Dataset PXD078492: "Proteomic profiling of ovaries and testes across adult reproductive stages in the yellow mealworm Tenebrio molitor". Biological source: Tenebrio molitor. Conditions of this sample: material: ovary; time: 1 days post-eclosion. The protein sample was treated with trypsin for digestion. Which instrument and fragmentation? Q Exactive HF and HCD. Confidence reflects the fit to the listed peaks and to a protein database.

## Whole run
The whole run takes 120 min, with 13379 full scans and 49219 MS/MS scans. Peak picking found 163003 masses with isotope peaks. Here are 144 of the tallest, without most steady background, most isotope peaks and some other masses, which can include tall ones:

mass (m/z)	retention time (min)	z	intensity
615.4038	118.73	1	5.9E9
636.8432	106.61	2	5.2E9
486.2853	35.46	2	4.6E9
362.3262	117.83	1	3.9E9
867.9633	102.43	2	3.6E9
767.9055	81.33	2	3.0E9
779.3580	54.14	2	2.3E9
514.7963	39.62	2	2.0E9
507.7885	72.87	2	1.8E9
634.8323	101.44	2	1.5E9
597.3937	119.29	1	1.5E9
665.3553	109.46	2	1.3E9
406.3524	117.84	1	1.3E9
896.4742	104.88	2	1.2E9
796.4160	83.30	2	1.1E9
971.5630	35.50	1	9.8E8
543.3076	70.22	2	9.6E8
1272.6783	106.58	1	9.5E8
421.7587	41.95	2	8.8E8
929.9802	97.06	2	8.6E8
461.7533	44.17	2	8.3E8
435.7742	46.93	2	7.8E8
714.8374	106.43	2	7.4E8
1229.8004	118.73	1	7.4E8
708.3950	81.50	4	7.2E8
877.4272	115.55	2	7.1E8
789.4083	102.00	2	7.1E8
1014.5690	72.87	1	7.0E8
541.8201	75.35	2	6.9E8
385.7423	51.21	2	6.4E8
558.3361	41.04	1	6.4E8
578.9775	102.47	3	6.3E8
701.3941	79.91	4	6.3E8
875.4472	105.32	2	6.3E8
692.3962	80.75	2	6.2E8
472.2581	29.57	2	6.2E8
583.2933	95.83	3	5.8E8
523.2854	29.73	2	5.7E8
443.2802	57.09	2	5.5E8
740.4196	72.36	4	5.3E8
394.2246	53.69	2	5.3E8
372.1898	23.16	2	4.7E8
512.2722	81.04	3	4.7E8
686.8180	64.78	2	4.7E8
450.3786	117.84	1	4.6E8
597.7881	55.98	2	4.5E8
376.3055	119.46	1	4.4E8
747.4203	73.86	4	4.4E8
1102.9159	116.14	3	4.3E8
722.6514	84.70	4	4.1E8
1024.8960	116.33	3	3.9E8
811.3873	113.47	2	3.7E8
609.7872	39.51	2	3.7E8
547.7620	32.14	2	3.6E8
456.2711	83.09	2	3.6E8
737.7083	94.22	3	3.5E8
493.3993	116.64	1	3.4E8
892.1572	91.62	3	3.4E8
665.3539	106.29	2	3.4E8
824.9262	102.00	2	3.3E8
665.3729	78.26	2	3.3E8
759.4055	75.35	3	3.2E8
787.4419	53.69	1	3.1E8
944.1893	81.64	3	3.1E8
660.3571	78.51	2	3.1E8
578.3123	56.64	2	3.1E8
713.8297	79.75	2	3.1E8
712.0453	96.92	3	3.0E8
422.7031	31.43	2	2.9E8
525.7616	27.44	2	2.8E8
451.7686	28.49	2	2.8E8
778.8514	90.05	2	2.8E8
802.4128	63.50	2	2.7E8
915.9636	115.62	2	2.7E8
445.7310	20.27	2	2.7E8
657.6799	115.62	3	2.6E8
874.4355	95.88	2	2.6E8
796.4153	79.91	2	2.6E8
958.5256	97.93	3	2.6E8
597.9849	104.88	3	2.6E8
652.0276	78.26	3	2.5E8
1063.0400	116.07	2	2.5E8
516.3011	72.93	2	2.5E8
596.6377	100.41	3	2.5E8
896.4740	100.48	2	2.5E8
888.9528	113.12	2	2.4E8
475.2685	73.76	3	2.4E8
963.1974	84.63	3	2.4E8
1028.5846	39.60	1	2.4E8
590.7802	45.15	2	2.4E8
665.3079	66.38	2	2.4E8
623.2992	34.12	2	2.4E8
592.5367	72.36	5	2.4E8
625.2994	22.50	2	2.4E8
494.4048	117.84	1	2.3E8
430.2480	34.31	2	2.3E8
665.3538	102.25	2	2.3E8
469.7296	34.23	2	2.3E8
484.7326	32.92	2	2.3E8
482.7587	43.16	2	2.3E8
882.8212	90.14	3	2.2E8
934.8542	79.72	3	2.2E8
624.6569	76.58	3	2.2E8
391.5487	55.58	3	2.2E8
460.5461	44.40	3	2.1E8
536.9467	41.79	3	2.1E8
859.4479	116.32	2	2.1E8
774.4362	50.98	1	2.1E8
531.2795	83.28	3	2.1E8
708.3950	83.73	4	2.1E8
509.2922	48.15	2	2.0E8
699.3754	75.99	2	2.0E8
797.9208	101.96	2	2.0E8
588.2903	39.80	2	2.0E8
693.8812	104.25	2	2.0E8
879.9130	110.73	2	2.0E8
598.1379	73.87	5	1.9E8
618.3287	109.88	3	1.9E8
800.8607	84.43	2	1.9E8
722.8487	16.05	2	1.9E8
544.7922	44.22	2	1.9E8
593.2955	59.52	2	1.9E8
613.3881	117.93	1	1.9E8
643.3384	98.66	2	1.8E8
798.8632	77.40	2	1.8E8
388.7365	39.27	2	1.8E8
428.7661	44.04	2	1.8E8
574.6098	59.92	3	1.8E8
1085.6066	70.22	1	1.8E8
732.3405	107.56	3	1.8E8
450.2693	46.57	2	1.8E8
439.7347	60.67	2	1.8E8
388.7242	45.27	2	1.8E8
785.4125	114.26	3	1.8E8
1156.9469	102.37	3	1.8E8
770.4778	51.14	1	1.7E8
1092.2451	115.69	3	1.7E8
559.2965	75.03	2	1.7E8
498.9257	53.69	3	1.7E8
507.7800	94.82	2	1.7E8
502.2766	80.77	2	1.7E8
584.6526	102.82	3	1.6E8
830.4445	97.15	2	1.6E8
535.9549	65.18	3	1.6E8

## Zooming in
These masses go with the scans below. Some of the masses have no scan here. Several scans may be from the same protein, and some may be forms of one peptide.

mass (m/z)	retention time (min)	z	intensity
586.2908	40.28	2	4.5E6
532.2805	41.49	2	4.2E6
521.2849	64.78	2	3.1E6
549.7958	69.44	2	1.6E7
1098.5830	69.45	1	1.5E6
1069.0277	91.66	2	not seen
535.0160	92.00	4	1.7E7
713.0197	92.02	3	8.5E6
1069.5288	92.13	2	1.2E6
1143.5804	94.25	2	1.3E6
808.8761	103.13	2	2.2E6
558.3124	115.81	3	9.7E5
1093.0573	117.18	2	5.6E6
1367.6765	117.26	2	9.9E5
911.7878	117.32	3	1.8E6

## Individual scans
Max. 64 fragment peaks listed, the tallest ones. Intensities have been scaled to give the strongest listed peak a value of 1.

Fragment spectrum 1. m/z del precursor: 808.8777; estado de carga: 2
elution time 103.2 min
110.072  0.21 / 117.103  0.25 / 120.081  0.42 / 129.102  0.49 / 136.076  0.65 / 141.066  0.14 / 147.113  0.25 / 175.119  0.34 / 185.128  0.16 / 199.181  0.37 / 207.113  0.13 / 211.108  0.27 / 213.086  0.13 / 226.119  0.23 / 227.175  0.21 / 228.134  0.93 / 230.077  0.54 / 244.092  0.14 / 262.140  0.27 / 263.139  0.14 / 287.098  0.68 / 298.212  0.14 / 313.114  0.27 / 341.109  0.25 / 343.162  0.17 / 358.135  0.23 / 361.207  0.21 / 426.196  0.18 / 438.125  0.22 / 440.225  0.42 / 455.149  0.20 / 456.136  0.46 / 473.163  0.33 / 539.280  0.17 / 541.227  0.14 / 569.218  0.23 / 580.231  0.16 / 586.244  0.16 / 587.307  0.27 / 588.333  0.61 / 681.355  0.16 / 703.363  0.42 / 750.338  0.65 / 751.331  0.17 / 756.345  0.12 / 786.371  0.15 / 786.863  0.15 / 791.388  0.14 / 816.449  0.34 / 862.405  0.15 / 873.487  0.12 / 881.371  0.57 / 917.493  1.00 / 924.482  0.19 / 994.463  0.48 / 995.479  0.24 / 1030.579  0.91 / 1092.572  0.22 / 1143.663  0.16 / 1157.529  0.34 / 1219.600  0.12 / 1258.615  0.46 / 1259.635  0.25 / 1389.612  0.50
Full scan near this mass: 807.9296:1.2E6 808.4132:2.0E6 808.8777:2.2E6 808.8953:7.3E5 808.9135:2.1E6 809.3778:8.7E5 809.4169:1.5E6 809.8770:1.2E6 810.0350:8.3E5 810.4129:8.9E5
Fragment annotation:
  175.119 y_1
  580.231 y_4
  750.338 y_6
  881.371 y_7
  994.463 y_8
  1157.529 y_9
  1389.612 y_11
  228.134 b_2
  211.108 b_2-NH3
  136.076 immonium Y
Assignment: VQMTYLMGLC[+57.0215]NMR
Probability correct: 0.99
Likely also present: DNGADIITLDGGLVDK (2+), giving y_1 147.113, b_2 230.077, y_2 262.140, b_3 287.098, b_4 358.135, y_3 361.207, b_5 473.163, b_6 586.244, y_6 588.333, y_7 703.363, y_8 816.449, y_9 917.493, y_10 1030.579, y_11 1143.663

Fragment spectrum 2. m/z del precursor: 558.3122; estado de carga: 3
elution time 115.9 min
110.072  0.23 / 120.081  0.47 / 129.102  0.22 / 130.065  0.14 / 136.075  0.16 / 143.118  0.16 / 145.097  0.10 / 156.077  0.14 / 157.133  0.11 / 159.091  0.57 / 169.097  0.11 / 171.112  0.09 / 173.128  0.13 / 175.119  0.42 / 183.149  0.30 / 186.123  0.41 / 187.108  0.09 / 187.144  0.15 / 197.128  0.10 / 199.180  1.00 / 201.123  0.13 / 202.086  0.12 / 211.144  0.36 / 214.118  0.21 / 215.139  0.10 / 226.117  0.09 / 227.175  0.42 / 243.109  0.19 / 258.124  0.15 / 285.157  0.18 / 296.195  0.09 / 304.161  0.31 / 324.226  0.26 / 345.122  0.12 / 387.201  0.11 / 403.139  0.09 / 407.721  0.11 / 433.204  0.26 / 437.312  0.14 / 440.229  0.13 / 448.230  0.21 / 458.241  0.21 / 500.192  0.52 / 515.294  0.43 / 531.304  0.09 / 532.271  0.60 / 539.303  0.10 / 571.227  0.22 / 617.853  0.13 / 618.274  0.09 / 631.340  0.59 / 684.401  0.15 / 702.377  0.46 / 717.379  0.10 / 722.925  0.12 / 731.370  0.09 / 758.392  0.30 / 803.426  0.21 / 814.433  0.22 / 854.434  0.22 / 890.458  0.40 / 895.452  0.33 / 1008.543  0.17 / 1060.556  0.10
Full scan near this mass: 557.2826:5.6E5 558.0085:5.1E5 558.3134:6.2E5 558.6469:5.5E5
Fragment annotation:
  175.119 y_1
  304.161 y_2
  433.204 y_3
  532.271 y_4
  631.340 y_5
  702.377 y_6
  803.426 y_7
  890.458 y_8
  1060.556 y_10
  227.175 b_2
  684.401 b_6
  258.124 y_4-NH3²⁺
  296.195 b_3-H2O
  199.180 a_2
  387.201 internal-SLW
  458.241 internal-SLWA
  159.091 immonium W
Assignment: LLSLWAVSTAVVEER
Probability correct: 0.99

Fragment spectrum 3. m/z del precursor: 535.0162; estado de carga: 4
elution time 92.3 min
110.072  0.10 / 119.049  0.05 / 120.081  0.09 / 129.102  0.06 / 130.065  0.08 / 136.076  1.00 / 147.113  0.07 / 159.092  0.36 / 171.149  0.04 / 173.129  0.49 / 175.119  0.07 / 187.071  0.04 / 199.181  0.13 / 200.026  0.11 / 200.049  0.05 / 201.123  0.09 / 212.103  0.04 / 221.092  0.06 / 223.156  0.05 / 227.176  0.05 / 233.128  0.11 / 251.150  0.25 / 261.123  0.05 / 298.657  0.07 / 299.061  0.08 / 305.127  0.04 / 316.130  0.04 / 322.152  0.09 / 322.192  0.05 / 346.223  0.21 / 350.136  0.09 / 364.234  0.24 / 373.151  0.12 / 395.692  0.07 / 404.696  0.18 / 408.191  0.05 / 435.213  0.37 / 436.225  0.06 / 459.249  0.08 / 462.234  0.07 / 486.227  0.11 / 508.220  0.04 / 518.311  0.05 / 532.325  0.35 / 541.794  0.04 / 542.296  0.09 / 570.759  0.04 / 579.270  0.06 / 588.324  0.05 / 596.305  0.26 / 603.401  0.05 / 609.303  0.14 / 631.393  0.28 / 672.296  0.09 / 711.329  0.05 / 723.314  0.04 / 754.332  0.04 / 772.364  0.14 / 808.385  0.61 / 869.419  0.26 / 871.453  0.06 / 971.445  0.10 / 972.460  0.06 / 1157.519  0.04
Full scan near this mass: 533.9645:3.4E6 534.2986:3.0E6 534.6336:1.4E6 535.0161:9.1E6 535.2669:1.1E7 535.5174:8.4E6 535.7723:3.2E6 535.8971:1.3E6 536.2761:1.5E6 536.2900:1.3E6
Fragment annotation:
  175.119 y_1
  459.249 y_3
  596.305 y_4
  298.657 y_4²⁺
  711.329 y_5
  808.385 y_6
  404.696 y_6²⁺
  971.445 y_7
  486.227 y_7²⁺
  1157.519 y_8
  579.270 y_8²⁺
  672.296 y_10²⁺
  251.150 b_2
  364.234 b_3
  532.325 b_5
  631.393 b_6
  395.692 y_6-H2O²⁺
  570.759 y_8-NH3²⁺
  346.223 b_3-H2O
  223.156 a_2
  603.401 a_6
  187.071 internal-GE
  199.181 internal-LL-CO
  221.092 internal-YG
  227.176 internal-LL
  233.128 internal-YP-CO
  261.123 internal-YP
  316.130 internal-EW
  350.136 internal-YGE
  373.151 internal-GEW
  110.072 immonium H
  120.081 immonium F
  136.076 immonium Y
  159.092 immonium W
Assignment: HLLPAVYGEWYPDHHFR
Probability correct: 0.99

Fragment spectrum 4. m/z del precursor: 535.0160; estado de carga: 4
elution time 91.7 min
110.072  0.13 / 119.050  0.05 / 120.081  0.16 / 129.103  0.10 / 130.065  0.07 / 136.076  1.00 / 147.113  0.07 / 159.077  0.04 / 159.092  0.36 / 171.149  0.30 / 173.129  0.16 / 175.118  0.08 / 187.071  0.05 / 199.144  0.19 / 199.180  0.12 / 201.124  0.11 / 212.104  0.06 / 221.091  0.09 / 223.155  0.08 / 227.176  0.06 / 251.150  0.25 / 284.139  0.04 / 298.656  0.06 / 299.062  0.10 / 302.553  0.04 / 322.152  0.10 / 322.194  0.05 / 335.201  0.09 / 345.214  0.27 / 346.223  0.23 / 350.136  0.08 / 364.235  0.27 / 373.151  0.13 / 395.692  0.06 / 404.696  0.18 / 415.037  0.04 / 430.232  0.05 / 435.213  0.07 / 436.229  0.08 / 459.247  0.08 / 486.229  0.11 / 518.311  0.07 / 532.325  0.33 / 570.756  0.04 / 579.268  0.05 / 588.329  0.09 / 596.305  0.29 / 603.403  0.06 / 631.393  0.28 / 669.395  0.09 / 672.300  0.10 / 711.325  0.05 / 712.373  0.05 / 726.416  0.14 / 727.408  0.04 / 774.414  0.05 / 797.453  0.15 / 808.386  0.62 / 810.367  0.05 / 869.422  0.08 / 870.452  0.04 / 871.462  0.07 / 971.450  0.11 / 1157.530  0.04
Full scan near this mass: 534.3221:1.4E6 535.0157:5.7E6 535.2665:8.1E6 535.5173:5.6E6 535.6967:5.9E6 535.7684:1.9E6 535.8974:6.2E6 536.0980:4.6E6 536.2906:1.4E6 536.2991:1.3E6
The same precursor as scan 3. Recurring here: that scan's y_4²⁺, y_6, y_6²⁺, y_7, y_7²⁺, y_8, y_8²⁺ and y_10²⁺.
Fragment annotation:
  175.118 y_1
  459.247 y_3
  596.305 y_4
  298.656 y_4²⁺
  808.386 y_6
  404.696 y_6²⁺
  971.450 y_7
  486.229 y_7²⁺
  1157.530 y_8
  579.268 y_8²⁺
  672.300 y_10²⁺
  251.150 b_2
  364.235 b_3
  532.325 b_5
  631.393 b_6
  395.692 y_6-H2O²⁺
  570.756 y_8-NH3²⁺
  346.223 b_3-H2O
  223.155 a_2
  159.077 internal-GE-CO
  187.071 internal-GE
  199.180 internal-LL-CO
  221.091 internal-YG
  227.176 internal-LL
  350.136 internal-YGE
  373.151 internal-GEW
  110.072 immonium H
  120.081 immonium F
  136.076 immonium Y
  159.092 immonium W
Assignment: HLLPAVYGEWYPDHHFR
Probability correct: 0.99

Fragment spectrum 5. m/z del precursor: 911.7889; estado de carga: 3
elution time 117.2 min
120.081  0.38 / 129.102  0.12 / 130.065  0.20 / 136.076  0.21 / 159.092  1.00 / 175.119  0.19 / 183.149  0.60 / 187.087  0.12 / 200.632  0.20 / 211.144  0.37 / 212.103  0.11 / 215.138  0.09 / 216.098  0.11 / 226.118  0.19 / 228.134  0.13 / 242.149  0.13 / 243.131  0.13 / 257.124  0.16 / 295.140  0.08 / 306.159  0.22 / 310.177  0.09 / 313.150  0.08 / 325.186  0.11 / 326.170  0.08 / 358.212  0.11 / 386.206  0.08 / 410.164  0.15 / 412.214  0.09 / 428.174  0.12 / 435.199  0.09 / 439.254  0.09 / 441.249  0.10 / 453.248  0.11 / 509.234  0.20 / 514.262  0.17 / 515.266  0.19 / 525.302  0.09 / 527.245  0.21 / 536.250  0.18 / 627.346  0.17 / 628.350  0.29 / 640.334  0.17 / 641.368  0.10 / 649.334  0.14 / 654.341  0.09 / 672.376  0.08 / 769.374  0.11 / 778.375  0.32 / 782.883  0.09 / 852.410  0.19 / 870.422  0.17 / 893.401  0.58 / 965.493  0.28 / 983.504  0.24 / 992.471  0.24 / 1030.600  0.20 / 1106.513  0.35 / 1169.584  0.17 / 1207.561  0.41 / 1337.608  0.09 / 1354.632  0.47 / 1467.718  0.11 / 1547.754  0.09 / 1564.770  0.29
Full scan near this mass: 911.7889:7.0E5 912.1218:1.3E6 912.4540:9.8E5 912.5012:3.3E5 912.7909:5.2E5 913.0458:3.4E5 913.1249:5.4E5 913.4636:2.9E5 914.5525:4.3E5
Fragment annotation:
  175.119 y_1
  306.159 y_2
  435.199 y_3
  536.250 y_4
  649.334 y_5
  778.375 y_6
  893.401 y_7
  992.471 y_8
  1106.513 y_9
  1207.561 y_10
  1354.632 y_11
  1467.718 y_12
  1564.770 y_13
  782.883 y_13²⁺
  428.174 b_4
  527.245 b_5
  640.334 b_6
  769.374 b_7
  870.422 b_8
  983.504 b_9
  1169.584 b_10
  1337.608 y_11-NH3
  1547.754 y_13-NH3
  410.164 b_4-H2O
  509.234 b_5-H2O
  852.410 b_8-H2O
  965.493 b_9-H2O
  183.149 internal-PI-CO
  211.144 internal-PI
  212.103 internal-PN
  215.138 internal-TL
  216.098 internal-NT
  295.140 internal-PNT-H2O
  313.150 internal-PNT
  358.212 internal-PIF
  525.302 internal-PNTVI
  654.341 internal-PNTVIE
  672.376 internal-PIFTNV
  120.081 immonium F
  159.092 immonium W
Assignment: DPNTVIETLWPIFTNVDELTEMR
Probability correct: 0.99

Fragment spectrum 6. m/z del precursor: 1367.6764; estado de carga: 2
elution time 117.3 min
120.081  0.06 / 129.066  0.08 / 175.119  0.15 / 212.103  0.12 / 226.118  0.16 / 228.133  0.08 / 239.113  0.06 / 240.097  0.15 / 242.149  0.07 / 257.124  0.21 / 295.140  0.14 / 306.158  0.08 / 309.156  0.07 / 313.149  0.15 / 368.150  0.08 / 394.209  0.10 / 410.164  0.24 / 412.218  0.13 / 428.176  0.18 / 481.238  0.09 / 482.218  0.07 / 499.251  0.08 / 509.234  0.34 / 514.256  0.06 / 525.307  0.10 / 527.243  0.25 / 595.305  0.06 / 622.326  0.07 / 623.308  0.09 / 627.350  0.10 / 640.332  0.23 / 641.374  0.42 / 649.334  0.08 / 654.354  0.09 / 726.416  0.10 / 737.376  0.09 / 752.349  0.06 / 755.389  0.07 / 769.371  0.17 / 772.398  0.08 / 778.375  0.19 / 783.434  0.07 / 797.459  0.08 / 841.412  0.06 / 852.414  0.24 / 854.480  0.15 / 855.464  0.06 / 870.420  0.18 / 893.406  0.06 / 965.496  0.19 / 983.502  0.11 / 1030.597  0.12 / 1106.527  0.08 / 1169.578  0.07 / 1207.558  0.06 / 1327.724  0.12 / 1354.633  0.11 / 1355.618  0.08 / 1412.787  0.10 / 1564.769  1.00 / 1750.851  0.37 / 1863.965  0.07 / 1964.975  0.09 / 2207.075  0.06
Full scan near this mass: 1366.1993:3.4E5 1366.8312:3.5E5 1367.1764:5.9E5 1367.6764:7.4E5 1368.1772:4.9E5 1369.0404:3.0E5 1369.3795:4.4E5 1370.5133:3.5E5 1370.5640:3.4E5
Fragment annotation:
  175.119 y_1
  306.158 y_2
  649.334 y_5
  778.375 y_6
  893.406 y_7
  1106.527 y_9
  1207.558 y_10
  1354.633 y_11
  1564.769 y_13
  1750.851 y_14
  1964.975 y_16
  2207.075 y_18
  428.176 b_4
  527.243 b_5
  640.332 b_6
  769.371 b_7
  870.420 b_8
  983.502 b_9
  1169.578 b_10
  410.164 b_4-H2O
  509.234 b_5-H2O
  622.326 b_6-H2O
  623.308 b_6-NH3
  752.349 b_7-NH3
  852.414 b_8-H2O
  965.496 b_9-H2O
  499.251 a_5
  212.103 internal-PN
  295.140 internal-PNT-H2O
  313.149 internal-PNT
  412.218 internal-PNTV
  120.081 immonium F
Assignment: DPNTVIETLWPIFTNVDELTEMR at M+1
Probability correct: 0.99

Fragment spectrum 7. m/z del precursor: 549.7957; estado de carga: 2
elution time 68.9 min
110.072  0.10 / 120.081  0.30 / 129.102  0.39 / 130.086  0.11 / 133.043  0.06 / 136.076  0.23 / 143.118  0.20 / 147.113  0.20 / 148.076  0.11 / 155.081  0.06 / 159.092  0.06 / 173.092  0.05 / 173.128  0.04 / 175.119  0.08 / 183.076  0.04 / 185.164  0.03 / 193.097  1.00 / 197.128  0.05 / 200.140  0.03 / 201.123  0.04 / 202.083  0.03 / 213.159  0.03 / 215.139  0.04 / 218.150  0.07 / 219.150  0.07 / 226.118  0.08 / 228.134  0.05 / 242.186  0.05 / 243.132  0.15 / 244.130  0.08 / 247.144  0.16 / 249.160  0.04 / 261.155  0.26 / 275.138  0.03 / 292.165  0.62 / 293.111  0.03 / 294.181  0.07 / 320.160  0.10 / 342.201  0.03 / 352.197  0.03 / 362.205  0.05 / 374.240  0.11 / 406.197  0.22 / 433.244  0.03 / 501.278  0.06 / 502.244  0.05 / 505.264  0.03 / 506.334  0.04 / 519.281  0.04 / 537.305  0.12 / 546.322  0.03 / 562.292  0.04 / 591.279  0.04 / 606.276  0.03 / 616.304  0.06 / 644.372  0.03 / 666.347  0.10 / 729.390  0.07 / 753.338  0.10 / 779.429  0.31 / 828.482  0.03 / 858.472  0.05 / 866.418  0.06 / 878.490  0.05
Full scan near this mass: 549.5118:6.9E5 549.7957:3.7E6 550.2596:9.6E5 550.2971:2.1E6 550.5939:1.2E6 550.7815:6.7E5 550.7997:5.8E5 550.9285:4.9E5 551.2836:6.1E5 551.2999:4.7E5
Fragment annotation:
  147.113 y_1
  261.155 y_2
  374.240 y_3
  537.305 y_4
  666.347 y_5
  779.429 y_6
  878.490 y_7
  320.160 b_2
  433.244 b_3
  562.292 b_4
  129.102 y_1-H2O
  130.086 y_1-NH3
  244.130 y_2-NH3
  193.097 a_1
  292.165 a_2
  185.164 internal-VI-CO
  200.140 internal-IN-CO
  213.159 internal-VI
  215.139 internal-IE-CO
  228.134 internal-IN
  243.132 internal-IE
  293.111 internal-EY
  342.201 internal-VIE
  406.197 internal-IEY
  505.264 internal-VIEY
  519.281 internal-IEYI
  136.076 immonium Y
Assignment: [+57.0215]-YVIEYINK
Probability correct: 0.90

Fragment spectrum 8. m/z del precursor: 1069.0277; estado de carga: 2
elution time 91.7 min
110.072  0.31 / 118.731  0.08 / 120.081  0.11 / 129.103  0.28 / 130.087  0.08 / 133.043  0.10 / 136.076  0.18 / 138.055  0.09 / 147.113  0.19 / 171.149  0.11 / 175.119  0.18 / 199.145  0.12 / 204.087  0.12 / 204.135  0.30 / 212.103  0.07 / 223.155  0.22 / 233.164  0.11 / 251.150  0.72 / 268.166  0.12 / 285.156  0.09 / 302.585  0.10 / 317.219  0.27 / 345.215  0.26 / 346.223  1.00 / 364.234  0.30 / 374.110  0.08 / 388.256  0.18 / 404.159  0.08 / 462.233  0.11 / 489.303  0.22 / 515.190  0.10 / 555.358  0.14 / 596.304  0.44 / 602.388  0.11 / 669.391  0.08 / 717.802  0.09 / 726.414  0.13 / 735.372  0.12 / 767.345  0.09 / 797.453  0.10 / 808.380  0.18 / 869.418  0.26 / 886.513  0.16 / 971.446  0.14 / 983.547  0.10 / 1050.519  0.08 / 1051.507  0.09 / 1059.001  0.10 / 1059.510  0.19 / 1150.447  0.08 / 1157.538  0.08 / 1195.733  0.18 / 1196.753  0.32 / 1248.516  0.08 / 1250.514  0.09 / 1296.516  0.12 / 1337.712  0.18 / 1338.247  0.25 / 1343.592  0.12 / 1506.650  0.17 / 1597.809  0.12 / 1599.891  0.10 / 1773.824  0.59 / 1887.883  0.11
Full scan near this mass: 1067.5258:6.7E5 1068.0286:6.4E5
Same neutral mass as scan 3, in a different charge state. Shared peaks include that scan's b_2, b_3, y_1, y_4, y_6 and y_7.
Fragment annotation:
  175.119 y_1
  596.304 y_4
  808.380 y_6
  971.446 y_7
  1343.592 y_10
  1506.650 y_11
  1773.824 y_14
  251.150 b_2
  364.234 b_3
  346.223 b_3-H2O
  223.155 a_2
  268.166 internal-PAV
  110.072 immonium H
  120.081 immonium F
  136.076 immonium Y
Assignment: HLLPAVYGEWYPDHHFR
Probability correct: 0.99
Likely also present: GC[+57.0215]C[+57.0215]SAC[+57.0215]DKPIVGQVITALGK (2+), giving y_1 147.113, y_2 204.135, y_3 317.219, y_4 388.256, y_5 489.303, y_6 602.388, y_12 1195.733, b_11 1248.516

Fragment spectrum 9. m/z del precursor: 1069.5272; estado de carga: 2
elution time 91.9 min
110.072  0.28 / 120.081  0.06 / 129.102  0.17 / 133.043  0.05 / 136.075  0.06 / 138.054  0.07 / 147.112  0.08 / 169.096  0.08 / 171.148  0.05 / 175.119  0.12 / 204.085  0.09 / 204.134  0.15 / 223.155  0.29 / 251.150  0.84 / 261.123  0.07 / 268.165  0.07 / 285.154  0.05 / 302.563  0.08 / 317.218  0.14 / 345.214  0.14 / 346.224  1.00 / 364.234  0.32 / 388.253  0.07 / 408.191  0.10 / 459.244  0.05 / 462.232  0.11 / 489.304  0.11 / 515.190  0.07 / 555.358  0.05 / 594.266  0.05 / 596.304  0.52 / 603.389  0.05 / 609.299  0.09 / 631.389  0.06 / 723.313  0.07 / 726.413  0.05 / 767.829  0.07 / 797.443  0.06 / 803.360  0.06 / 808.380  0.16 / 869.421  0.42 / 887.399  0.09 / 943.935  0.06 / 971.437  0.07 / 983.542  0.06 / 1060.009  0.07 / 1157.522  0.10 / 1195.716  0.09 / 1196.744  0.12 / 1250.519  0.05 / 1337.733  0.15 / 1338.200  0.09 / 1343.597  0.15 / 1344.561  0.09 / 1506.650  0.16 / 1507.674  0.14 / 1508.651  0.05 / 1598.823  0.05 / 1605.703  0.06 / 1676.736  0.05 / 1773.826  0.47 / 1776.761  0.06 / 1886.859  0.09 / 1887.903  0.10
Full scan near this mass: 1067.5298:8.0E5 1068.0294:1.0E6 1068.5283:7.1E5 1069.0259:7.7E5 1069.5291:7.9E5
Fragment annotation:
  175.119 y_1
  459.244 y_3
  596.304 y_4
  808.380 y_6
  971.437 y_7
  1157.522 y_8
  1343.597 y_10
  1506.650 y_11
  1605.703 y_12
  803.360 y_12²⁺
  1676.736 y_13
  1773.826 y_14
  887.399 y_14²⁺
  943.935 y_15²⁺
  251.150 b_2
  364.234 b_3
  631.389 b_6
  346.224 b_3-H2O
  223.155 a_2
  1060.009 parent-H2O²⁺
  169.096 internal-PA
  261.123 internal-YP
  268.165 internal-PAV
  110.072 immonium H
  120.081 immonium F
  136.075 immonium Y
Assignment: HLLPAVYGEWYPDHHFR at M+1
Probability correct: 0.99

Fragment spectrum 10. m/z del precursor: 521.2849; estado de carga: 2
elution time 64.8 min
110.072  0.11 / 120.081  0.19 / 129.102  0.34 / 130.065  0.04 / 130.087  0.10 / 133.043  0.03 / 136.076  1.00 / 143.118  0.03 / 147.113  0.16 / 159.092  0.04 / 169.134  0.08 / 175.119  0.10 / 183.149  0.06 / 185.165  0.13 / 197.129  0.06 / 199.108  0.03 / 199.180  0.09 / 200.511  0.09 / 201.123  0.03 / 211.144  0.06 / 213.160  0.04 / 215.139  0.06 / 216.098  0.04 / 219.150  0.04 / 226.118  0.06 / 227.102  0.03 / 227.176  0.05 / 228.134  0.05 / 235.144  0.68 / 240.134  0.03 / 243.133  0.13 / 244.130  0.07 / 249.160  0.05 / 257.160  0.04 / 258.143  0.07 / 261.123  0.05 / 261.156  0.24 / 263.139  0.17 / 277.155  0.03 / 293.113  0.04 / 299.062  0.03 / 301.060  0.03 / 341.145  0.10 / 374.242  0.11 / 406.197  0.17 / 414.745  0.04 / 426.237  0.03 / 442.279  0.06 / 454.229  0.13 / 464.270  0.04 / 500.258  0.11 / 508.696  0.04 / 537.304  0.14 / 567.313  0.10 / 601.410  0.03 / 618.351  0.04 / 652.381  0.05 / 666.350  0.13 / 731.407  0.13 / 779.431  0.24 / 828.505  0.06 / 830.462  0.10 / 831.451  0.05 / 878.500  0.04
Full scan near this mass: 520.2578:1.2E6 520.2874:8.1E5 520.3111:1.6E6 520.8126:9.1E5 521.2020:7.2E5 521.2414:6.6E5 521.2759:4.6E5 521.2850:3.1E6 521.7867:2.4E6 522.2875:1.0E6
Relative to scan 7, the neutral mass is about 57.02 Da lighter. Shared peaks include scan 7's y_1, y_2, y_3, y_4, y_5, y_6 and y_7. Moved by the same mass: scan 7's b_2 to 263.139.
Fragment annotation:
  147.113 y_1
  261.156 y_2
  374.242 y_3
  537.304 y_4
  666.350 y_5
  779.431 y_6
  878.500 y_7
  263.139 b_2
  129.102 y_1-H2O
  130.087 y_1-NH3
  244.130 y_2-NH3
  235.144 a_2
  185.165 internal-VI-CO
  213.160 internal-VI
  215.139 internal-IE-CO
  228.134 internal-IN
  243.133 internal-IE
  249.160 internal-YI-CO
  277.155 internal-YI
  293.113 internal-EY
  406.197 internal-IEY
  136.076 immonium Y
Assignment: YVIEYINK
Probability correct: 0.99

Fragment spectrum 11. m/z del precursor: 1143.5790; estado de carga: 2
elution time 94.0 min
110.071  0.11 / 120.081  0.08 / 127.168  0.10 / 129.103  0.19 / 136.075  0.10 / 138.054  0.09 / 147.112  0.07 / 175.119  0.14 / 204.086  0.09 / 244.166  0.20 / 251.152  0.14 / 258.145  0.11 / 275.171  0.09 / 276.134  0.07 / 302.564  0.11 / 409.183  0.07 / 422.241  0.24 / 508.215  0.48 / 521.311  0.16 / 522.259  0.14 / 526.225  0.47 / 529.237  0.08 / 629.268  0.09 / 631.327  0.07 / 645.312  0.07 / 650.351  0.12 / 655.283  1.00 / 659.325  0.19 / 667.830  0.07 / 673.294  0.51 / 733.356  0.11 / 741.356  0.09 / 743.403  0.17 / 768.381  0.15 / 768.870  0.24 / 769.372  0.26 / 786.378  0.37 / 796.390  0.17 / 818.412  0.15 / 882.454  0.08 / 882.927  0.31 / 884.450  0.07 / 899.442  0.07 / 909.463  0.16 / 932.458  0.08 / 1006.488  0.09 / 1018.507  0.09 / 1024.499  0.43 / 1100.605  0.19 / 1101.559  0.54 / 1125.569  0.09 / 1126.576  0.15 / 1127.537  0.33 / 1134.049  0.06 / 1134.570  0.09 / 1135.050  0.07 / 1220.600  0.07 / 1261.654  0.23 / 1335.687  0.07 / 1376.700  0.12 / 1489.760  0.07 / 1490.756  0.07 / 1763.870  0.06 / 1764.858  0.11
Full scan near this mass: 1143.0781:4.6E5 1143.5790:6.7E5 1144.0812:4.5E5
Fragment annotation:
  147.112 y_1
  275.171 y_2
  422.241 y_3
  521.311 y_4
  650.351 y_5
  1261.654 y_11
  631.327 y_11²⁺
  1376.700 y_12
  1489.760 y_13
  1763.870 y_15
  882.454 y_15²⁺
  251.152 b_2
  522.259 b_5
  659.325 b_6
  796.390 b_7
  909.463 b_8
  1024.499 b_9
  1220.600 b_11
  667.830 b_12²⁺
  733.356 b_13²⁺
  768.870 b_14²⁺
  818.412 b_15²⁺
  1764.858 b_16
  882.927 b_16²⁺
  932.458 b_17²⁺
  129.103 y_1-H2O
  258.145 y_2-NH3
  1006.488 b_9-H2O
  1134.570 parent-NH3²⁺
  409.183 internal-HGVD
  110.071 immonium H
  120.081 immonium F
  769.372 b_14²⁺ iso1
  1490.756 y_13 iso1
Assignment: IHGVDHHIDPVNMAVEVFQK at M+1
Probability correct: 0.98

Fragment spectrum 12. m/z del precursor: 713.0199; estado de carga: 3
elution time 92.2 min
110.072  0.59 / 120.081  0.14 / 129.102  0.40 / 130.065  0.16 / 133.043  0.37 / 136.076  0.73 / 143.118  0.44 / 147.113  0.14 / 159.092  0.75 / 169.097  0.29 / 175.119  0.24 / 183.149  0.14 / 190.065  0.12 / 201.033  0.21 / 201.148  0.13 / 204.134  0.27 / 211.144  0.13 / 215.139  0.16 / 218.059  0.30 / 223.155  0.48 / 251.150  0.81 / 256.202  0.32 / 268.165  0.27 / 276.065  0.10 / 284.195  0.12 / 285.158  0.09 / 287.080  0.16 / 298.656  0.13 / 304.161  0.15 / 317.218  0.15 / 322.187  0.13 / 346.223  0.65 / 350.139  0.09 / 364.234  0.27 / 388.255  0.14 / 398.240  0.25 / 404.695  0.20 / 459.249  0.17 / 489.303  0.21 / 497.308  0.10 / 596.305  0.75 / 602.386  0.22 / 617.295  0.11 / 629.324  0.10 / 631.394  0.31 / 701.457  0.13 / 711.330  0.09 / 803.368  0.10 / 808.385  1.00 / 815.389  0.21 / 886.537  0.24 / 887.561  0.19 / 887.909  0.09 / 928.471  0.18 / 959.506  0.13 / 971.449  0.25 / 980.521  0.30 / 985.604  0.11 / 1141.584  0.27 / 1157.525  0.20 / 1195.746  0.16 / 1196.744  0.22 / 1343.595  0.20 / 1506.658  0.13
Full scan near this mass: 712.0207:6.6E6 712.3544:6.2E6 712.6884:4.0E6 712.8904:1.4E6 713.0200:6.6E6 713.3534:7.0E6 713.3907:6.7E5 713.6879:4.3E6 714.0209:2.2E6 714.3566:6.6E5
Same neutral mass as scan 3, in a different charge state and at about the same time. Shared peaks include scan 3's y_3, y_4, y_4²⁺, y_5, y_6, y_6²⁺, y_7 and y_8.
Fragment annotation:
  175.119 y_1
  322.187 y_2
  459.249 y_3
  596.305 y_4
  298.656 y_4²⁺
  711.330 y_5
  808.385 y_6
  404.695 y_6²⁺
  971.449 y_7
  1157.525 y_8
  1343.595 y_10
  1506.658 y_11
  803.368 y_12²⁺
  251.150 b_2
  364.234 b_3
  631.394 b_6
  980.521 b_9
  346.223 b_3-H2O
  223.155 a_2
  169.097 internal-PA
  183.149 internal-LP-CO
  211.144 internal-LP
  268.165 internal-PAV
  617.295 internal-PAVYGE
  110.072 immonium H
  120.081 immonium F
  136.076 immonium Y
  159.092 immonium W
Assignment: HLLPAVYGEWYPDHHFR
Probability correct: 0.99

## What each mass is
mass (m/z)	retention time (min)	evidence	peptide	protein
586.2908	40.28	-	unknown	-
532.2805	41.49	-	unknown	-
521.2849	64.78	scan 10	YVIEYINK	Vitellogenin domain-containing protein (A0A8J6H863)
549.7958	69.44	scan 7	[+57.0215]-YVIEYINK	Vitellogenin domain-containing protein (A0A8J6H863)
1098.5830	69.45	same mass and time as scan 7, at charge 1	[+57.0215]-YVIEYINK	Vitellogenin domain-containing protein (A0A8J6H863)
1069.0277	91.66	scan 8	HLLPAVYGEWYPDHHFR	Vitellogenin domain-containing protein (A0A8J6H863)
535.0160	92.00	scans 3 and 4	HLLPAVYGEWYPDHHFR	Vitellogenin domain-containing protein (A0A8J6H863)
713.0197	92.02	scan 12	HLLPAVYGEWYPDHHFR	Vitellogenin domain-containing protein (A0A8J6H863)
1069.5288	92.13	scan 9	HLLPAVYGEWYPDHHFR at M+1	Vitellogenin domain-containing protein (A0A8J6H863)
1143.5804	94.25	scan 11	IHGVDHHIDPVNMAVEVFQK at M+1	Vitellogenin domain-containing protein (A0A8J6H863)
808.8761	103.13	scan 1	VQMTYLMGLC[+57.0215]NMR	Vitellogenin domain-containing protein (A0A8J6H863)
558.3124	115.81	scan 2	LLSLWAVSTAVVEER	Vitellogenin domain-containing protein (A0A8J6H863)
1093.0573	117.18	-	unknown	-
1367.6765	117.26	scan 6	DPNTVIETLWPIFTNVDELTEMR at M+1	Vitellogenin domain-containing protein (A0A8J6H863)
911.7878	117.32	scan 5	DPNTVIETLWPIFTNVDELTEMR	Vitellogenin domain-containing protein (A0A8J6H863)

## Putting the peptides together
- Scans 1, 2, 3, 4, 5, 6, 7, 8, 9, 10, 11 and 12: 6 peptides of Vitellogenin domain-containing protein (GEV33_012923, A0A8J6H863). These scans cover residues 1911-1918, 1927-1939, 1946-2000 and 2126-2145 of its 4800 residues.